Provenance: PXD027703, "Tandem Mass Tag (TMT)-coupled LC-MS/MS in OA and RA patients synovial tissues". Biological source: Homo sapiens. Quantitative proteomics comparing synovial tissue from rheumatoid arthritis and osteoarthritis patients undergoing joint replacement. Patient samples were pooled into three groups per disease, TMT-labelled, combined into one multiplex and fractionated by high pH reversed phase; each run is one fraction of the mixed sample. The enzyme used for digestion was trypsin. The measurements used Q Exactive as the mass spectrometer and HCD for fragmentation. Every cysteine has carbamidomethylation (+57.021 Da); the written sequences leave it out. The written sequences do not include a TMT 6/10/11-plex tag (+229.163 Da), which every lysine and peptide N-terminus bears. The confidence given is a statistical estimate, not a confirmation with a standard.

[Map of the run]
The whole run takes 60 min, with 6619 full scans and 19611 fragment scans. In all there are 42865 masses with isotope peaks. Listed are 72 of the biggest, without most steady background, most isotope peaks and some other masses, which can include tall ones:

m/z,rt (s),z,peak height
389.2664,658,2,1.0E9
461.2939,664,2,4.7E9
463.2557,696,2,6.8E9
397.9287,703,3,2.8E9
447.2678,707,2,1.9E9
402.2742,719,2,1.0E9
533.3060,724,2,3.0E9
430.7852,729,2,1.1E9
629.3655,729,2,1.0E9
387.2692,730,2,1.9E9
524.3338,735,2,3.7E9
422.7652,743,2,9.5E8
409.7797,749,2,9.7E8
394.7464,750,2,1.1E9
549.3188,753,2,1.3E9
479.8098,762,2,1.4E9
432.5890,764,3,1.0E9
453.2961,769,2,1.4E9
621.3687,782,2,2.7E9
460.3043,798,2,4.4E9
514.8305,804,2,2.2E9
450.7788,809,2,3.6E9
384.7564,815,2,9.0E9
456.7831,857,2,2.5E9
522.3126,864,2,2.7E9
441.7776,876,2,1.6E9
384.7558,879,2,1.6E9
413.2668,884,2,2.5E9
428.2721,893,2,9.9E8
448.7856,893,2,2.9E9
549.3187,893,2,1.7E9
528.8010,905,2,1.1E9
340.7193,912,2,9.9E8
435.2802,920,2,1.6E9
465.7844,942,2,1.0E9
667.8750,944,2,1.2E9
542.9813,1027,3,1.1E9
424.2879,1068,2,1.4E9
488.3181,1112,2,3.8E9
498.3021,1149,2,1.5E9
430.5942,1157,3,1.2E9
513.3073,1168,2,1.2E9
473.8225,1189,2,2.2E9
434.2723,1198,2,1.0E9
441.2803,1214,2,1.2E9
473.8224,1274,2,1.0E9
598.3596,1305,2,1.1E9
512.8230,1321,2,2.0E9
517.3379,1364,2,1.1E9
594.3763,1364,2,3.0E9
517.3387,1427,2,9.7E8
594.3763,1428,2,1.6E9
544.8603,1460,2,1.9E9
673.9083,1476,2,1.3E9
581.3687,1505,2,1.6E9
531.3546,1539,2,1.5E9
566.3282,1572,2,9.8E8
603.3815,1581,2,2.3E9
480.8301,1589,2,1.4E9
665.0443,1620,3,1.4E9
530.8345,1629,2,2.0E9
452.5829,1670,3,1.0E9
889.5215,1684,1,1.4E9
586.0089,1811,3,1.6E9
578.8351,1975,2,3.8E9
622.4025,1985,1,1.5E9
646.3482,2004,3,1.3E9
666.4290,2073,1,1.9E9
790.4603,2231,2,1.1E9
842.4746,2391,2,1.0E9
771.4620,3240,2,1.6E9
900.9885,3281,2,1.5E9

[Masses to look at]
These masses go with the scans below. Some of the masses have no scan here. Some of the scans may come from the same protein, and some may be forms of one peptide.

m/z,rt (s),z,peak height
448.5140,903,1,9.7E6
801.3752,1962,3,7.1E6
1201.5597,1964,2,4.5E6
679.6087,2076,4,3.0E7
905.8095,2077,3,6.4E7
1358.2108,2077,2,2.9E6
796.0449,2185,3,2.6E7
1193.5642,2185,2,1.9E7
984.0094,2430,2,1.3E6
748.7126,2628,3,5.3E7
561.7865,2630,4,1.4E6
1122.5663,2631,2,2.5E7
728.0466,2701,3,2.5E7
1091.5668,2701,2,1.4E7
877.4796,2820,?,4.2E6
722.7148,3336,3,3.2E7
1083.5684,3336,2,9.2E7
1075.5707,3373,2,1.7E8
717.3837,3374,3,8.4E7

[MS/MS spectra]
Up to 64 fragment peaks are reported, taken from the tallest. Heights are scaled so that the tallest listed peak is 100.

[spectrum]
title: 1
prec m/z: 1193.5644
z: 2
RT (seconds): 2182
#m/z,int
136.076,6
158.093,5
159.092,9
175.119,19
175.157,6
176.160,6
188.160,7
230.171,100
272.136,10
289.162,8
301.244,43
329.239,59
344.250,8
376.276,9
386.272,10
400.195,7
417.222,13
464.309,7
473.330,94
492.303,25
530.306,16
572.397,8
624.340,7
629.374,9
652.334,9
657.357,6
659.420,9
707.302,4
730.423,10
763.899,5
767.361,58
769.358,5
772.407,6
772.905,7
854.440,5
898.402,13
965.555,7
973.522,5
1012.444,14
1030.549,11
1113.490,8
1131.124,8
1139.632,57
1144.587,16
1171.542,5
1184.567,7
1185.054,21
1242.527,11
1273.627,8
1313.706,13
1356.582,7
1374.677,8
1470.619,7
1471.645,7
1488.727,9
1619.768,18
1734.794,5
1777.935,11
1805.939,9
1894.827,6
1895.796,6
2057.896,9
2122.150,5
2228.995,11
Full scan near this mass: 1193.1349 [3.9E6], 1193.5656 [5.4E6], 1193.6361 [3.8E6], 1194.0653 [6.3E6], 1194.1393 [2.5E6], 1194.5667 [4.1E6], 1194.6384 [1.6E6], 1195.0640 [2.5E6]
Assignment: VYCDMNTENGGWTVIQNR (firm, 99%)
Peak labels:
- 136.076: Imm-Y
- 158.093: y1-NH3
- 159.092: Imm-W
- 175.119: y1
- 230.171: intact tag
- 272.136: y2-NH3
- 289.162: y2
- 301.244: a1
- 329.239: b1
- 400.195: y3-NH3
- 417.222: y3
- 464.309: a2
- 492.303: b2
- 530.306: y4
- 624.340: a3
- 629.374: y5
- 652.334: b3
- 730.423: y6
- 767.361: b4
- 898.402: b5
- 973.522: y8
- 1012.444: b6
- 1030.549: y9
- 1113.490: b7
- 1144.587: y10
- 1184.567: parent-H2O++
- 1185.054: parent-NH3++
- 1242.527: b8
- 1273.627: y11
- 1356.582: b9
- 1374.677: y12
- 1470.619: b11
- 1488.727: y13
- 1619.768: y14
- 1734.794: y15
- 1894.827: y16
- 2057.896: y17

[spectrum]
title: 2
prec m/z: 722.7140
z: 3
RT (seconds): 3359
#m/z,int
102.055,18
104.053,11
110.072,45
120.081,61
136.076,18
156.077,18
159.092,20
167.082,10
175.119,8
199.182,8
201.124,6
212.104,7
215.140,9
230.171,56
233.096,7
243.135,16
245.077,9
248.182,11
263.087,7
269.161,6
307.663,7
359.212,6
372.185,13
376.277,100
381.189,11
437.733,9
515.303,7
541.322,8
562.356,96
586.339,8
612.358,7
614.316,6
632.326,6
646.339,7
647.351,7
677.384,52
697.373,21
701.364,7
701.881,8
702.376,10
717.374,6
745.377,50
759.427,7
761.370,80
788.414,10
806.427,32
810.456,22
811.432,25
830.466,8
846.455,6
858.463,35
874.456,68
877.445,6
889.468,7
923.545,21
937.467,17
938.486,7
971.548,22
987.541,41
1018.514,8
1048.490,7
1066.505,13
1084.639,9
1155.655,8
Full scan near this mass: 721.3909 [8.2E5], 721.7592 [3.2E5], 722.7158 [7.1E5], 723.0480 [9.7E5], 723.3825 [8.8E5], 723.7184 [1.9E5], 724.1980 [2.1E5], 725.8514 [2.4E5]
Assignment: M[Oxidation]GPTELLIEMEDWK (firm, 99%)
Peak labels:
- 102.055: Imm-E
- 104.053: Imm-M
- 159.092: Imm-W
- 215.140: int(EL-CO)
- 230.171: intact tag
- 243.135: int(EL)
- 245.077: int(ED)
- 376.277: y1
- 562.356: y2
- 614.316: b4-H2O
- 632.326: b4
- 677.384: y3
- 697.373: b5-CH4SO
- 761.370: b5
- 788.414: y4-H2O
- 806.427: y4
- 810.456: b6-CH4SO
- 846.455: a6
- 874.456: b6
- 923.545: b7-CH4SO
- 937.467: y5
- 987.541: b7
- 1048.490: y6-H2O
- 1066.505: y6

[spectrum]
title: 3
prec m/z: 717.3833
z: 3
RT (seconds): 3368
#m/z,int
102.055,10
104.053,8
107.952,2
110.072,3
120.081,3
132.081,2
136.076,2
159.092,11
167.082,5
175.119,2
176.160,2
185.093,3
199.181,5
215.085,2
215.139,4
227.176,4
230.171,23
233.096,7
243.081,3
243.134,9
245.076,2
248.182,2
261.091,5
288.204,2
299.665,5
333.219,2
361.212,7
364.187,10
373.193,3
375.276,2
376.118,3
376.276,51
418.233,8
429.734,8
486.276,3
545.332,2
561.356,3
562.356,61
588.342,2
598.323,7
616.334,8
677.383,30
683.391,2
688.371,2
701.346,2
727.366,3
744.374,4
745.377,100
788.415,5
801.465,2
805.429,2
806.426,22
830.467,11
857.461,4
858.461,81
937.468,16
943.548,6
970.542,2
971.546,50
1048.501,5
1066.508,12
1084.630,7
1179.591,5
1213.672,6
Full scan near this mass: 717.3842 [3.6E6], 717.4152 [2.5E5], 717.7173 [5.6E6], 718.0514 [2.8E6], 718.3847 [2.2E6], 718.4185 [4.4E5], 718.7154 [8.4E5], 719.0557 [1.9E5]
Relative to scan 2, this peptide measures about 15.99 Da lighter. Recurring here: that scan's y1, y2, y3, y4, y5 and y6. Shifted by that mass: scan 2's b4 to 616.334, b5 to 745.377, b6 to 858.461, b7 to 971.546.
Assignment: MGPTELLIEMEDWK (firm, 99%)
Peak labels:
- 102.055: Imm-E
- 104.053: Imm-M
- 159.092: Imm-W
- 199.181: int(LL-CO)
- 215.139: int(EL-CO)
- 227.176: int(LL)
- 230.171: intact tag
- 233.096: int(EM-CO)
- 243.081: int(EM-H2O)
- 243.134: int(EL)
- 245.076: int(ED)
- 261.091: int(EM)
- 333.219: a1
- 361.212: b1
- 376.118: int(MED)
- 376.276: y1
- 418.233: b2
- 545.332: y2-NH3
- 562.356: y2
- 588.342: a4
- 598.323: b4-H2O
- 616.334: b4
- 677.383: y3
- 727.366: b5-H2O
- 745.377: b5
- 788.415: y4-H2O
- 806.426: y4
- 830.467: a6
- 858.461: b6
- 937.468: y5
- 943.548: a7
- 971.546: b7
- 1048.501: y6-H2O
- 1066.508: y6
- 1084.630: b8
- 1179.591: y7
- 1213.672: b9

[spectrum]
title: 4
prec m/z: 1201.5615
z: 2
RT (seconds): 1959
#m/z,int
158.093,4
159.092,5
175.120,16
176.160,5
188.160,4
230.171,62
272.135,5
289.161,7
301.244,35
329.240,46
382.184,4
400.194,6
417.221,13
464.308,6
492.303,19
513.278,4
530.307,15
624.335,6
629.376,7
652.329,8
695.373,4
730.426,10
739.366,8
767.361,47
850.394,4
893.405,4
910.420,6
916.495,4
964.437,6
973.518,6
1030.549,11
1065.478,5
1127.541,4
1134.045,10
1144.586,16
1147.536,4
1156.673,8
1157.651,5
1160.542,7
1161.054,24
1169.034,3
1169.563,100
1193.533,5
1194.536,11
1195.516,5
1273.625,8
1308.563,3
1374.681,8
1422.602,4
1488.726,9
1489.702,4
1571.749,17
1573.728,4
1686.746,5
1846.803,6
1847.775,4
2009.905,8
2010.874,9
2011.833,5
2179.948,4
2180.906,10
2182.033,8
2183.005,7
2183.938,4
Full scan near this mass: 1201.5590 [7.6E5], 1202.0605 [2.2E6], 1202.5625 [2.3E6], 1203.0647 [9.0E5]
Against scan 1, this peptide measures about 15.99 Da heavier. Recurring here: that scan's y5, y6, y8, y9, y10, y11, y12 and y13.
Assignment: VYCDM[Oxidation]NTENGGWTVIQNR (firm, 99%)
Peak labels:
- 158.093: y1-NH3
- 159.092: Imm-W
- 175.120: y1
- 230.171: intact tag
- 272.135: y2-NH3
- 289.161: y2
- 301.244: a1
- 329.240: b1
- 400.194: y3-NH3
- 417.221: y3
- 464.308: a2
- 492.303: b2
- 513.278: y4-NH3
- 530.307: y4
- 624.335: a3
- 629.376: y5
- 652.329: b3
- 730.426: y6
- 739.366: a4
- 767.361: b4
- 850.394: b5-CH4SO
- 916.495: y7
- 964.437: b6-CH4SO
- 973.518: y8
- 1030.549: y9
- 1144.586: y10
- 1169.563: parent-CH4SO++
- 1194.536: b8-CH4SO
- 1273.625: y11
- 1374.681: y12
- 1488.726: y13

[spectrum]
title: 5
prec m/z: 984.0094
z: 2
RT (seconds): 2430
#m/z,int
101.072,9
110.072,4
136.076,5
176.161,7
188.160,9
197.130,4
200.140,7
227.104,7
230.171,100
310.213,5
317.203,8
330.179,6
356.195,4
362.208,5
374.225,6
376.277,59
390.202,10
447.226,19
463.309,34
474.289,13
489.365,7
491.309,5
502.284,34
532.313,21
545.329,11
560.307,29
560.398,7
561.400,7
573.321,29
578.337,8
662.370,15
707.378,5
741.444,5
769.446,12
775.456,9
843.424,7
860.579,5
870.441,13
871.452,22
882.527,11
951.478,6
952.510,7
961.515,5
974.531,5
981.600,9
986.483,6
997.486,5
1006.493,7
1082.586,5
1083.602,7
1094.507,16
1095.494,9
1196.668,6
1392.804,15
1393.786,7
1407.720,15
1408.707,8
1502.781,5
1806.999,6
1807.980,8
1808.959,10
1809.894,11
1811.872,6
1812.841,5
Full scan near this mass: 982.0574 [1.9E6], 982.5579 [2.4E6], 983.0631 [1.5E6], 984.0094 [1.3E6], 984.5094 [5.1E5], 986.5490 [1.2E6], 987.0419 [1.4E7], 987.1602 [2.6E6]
Assignment: CGLPGEYWLGNDK (firm, 99%)
Peak labels:
- 136.076: Imm-Y
- 230.171: intact tag
- 362.208: a1
- 376.277: y1
- 390.202: b1
- 447.226: b2
- 491.309: y2
- 532.313: a3
- 560.307: b3
- 662.370: y4
- 775.456: y5
- 843.424: b6
- 961.515: y6
- 1006.493: b7
- 1407.720: y10
- 1502.781: y11-H2O

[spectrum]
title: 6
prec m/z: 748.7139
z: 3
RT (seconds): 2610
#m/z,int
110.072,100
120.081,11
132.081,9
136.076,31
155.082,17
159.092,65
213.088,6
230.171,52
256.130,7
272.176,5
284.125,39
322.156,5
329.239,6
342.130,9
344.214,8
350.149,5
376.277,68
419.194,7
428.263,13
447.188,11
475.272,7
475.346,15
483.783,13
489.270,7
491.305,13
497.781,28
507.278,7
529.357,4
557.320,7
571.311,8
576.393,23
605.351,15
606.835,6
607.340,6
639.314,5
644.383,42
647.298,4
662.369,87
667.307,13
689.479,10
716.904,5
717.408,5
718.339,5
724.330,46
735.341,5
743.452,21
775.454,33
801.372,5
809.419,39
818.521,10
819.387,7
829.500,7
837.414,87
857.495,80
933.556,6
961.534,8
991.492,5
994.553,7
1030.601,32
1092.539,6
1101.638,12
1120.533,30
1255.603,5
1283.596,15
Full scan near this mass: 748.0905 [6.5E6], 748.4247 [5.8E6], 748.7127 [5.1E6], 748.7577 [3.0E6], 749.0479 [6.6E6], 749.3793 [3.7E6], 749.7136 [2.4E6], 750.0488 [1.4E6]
Compared with scan 5, the neutral mass is about 277.12 Da heavier. The peaks in common include scan 5's y1, y2, y4, y5 and y6. Shifted by that mass: scan 5's b1 to 667.307 (b3 here), b2 to 724.330 (b4 here), b3 to 837.414 (b5 here), b6 to 1120.533 (b8 here), b7 to 1283.596 (b9 here).
Assignment: NYCGLPGEYWLGNDK (firm, 99%)
Peak labels:
- 136.076: Imm-Y
- 155.082: int(PG)
- 159.092: Imm-W
- 230.171: intact tag
- 284.125: int(PGE)
- 322.156: int(YW-CO)
- 344.214: b1
- 350.149: int(YW)
- 376.277: y1
- 447.188: int(PGEY)
- 489.270: b2-H2O
- 491.305: y2
- 507.278: b2
- 605.351: y3
- 639.314: a3
- 662.369: y4
- 667.307: b3
- 724.330: b4
- 775.454: y5
- 809.419: a5
- 837.414: b5
- 961.534: y6
- 991.492: b7
- 1092.539: a8
- 1120.533: b8
- 1255.603: a9
- 1283.596: b9
Probable co-eluting peptide: VSLDVNHFAPDELTVK/3 at m/z 748.09, with y2 475.346, b3 529.357, y3 576.393, b4 644.383, y4 689.479, b5 743.452, y5 818.521, b6 857.495, b7 994.553, y7 1030.601, y8 1101.638

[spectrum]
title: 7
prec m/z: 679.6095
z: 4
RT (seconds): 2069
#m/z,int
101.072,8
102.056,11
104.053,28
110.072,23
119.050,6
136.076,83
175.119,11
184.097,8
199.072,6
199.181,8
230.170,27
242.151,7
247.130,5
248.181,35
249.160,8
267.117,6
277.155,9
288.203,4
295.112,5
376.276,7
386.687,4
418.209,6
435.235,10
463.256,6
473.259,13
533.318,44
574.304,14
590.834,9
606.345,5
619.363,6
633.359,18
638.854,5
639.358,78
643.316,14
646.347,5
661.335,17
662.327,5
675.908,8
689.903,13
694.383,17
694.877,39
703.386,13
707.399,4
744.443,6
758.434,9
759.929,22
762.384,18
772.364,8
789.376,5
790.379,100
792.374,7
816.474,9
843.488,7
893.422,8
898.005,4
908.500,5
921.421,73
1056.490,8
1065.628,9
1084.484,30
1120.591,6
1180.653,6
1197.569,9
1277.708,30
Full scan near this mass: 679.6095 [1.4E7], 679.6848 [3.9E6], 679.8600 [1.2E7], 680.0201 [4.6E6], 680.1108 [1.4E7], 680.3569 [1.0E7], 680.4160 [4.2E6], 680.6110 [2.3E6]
Assignment: GGETSEMYLIQPDSSVKPYR (firm, 99%)
Peak labels:
- 101.072: Imm-Q
- 102.056: Imm-E
- 104.053: Imm-M
- 136.076: Imm-Y
- 175.119: y1
- 230.170: intact tag
- 242.151: int(IQ)
- 249.160: int(YL-CO)
- 267.117: int(MY-CO)
- 277.155: int(YL)
- 295.112: int(MY)
- 418.209: y3-NH3
- 435.235: y3
- 473.259: b3
- 533.318: y7++
- 574.304: b4
- 590.834: y8++
- 639.358: y9++
- 661.335: b5
- 694.383: y10-H2O++
- 694.877: y10-NH3++
- 703.386: y10++
- 759.929: y11++
- 762.384: a6
- 772.364: b6-H2O
- 790.379: b6
- 816.474: y12++
- 893.422: a7
- 898.005: y13++
- 921.421: b7
- 1056.490: a8
- 1065.628: y7
- 1084.484: b8
- 1180.653: y8
- 1197.569: b9
- 1277.708: y9

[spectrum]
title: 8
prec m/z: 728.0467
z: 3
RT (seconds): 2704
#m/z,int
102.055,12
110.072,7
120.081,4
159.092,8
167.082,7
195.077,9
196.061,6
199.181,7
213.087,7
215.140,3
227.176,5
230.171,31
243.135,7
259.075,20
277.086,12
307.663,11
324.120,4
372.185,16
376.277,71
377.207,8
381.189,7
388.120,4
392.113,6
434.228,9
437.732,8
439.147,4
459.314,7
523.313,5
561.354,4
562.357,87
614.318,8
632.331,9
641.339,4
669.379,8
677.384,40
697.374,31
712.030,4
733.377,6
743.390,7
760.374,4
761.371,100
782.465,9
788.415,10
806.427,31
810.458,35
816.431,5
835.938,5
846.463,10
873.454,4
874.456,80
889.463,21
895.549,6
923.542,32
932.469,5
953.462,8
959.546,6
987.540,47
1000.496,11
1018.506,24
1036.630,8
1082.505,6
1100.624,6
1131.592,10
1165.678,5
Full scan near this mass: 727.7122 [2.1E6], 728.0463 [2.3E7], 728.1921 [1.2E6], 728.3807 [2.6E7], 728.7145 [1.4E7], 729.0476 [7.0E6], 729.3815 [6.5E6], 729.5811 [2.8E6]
Relative to scan 2, this peptide measures about 16.00 Da heavier. The peaks in common include that scan's b4, b5, b6, b7, y1, y2, y3 and y4. Moved by the same mass: scan 2's y5 to 953.462, y6 to 1082.505.
Assignment: M[Oxidation]GPTELLIEM[Oxidation]EDWK (firm, 99%)
Peak labels:
- 102.055: Imm-E
- 159.092: Imm-W
- 199.181: int(LL-CO)
- 215.140: int(EL-CO)
- 227.176: int(LL)
- 230.171: intact tag
- 243.135: int(EL)
- 259.075: int(EM[Oxidation]-H2O)
- 277.086: int(EM[Oxidation])
- 376.277: y1
- 377.207: b1
- 392.113: int(M[Oxidation]ED)
- 434.228: b2
- 562.357: y2
- 614.318: b4-H2O
- 632.331: b4
- 677.384: y3
- 697.374: b5-CH4SO
- 733.377: a5
- 761.371: b5
- 788.415: y4-H2O
- 806.427: y4
- 810.458: b6-CH4SO
- 846.463: a6
- 874.456: b6
- 889.463: y5-CH4SO
- 923.542: b7-CH4SO
- 953.462: y5
- 959.546: a7
- 987.540: b7
- 1018.506: y6-CH4SO
- 1036.630: b8-CH4SO
- 1082.505: y6
- 1100.624: b8
- 1131.592: y7-CH4SO

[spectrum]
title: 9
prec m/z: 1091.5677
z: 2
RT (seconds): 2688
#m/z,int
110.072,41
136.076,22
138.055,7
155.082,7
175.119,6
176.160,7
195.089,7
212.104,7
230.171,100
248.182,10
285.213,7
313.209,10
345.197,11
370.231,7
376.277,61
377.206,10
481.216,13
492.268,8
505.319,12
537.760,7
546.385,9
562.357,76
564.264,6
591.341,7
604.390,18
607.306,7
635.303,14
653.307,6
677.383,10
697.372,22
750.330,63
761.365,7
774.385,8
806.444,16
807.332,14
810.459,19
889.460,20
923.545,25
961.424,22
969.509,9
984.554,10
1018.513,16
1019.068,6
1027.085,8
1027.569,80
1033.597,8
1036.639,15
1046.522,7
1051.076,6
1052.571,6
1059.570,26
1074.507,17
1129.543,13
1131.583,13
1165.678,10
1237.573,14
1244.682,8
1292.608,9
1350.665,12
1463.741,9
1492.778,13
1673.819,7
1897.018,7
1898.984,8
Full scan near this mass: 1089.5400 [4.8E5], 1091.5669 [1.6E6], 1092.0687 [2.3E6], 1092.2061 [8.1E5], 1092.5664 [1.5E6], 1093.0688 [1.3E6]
The same neutral mass as scan 8, at another charge and at about the same time. The peaks in common include that scan's b1, b5, y1, y2 and y3.
Assignment: M[Oxidation]GPTELLIEM[Oxidation]EDWK (good, 90%)
Peak labels:
- 230.171: intact tag
- 370.231: b2-CH4SO
- 376.277: y1
- 377.206: b1
- 562.357: y2
- 677.383: y3
- 697.372: b5-CH4SO
- 761.365: b5
- 810.459: b6-CH4SO
- 889.460: y5-CH4SO
- 923.545: b7-CH4SO
- 1018.513: y6-CH4SO
- 1059.570: parent-CH4SO++
- 1131.583: y7-CH4SO
- 1244.682: y8-CH4SO

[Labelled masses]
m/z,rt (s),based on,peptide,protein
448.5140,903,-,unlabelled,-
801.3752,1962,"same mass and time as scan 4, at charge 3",VYCDM[Oxidation]NTENGGWTVIQNR,FGB
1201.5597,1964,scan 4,VYCDM[Oxidation]NTENGGWTVIQNR,FGB
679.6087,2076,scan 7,GGETSEMYLIQPDSSVKPYR,FGB
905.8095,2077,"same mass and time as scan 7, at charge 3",GGETSEMYLIQPDSSVKPYR,FGB
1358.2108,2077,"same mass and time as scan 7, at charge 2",GGETSEMYLIQPDSSVKPYR,FGB
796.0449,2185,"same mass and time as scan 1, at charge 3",VYCDMNTENGGWTVIQNR,FGB
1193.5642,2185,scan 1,VYCDMNTENGGWTVIQNR,FGB
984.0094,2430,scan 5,CGLPGEYWLGNDK,FGB
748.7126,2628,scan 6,NYCGLPGEYWLGNDK,FGB
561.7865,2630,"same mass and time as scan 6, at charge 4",NYCGLPGEYWLGNDK,FGB
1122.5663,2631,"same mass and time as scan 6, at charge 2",NYCGLPGEYWLGNDK,FGB
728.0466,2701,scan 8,M[Oxidation]GPTELLIEM[Oxidation]EDWK,FGB
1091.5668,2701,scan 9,M[Oxidation]GPTELLIEM[Oxidation]EDWK,FGB
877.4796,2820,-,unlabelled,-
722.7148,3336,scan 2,M[Oxidation]GPTELLIEMEDWK,FGB
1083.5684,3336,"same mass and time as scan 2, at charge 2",M[Oxidation]GPTELLIEMEDWK,FGB
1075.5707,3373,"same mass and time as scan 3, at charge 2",MGPTELLIEMEDWK,FGB
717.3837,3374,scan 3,MGPTELLIEMEDWK,FGB

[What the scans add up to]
- Scans 1, 2, 3, 4, 5, 6, 7, 8 and 9: 5 peptides of Fibrinogen beta chain (FGB, P02675). These scans cover residues 248-285, 314-328 and 335-348 of its 491 residues.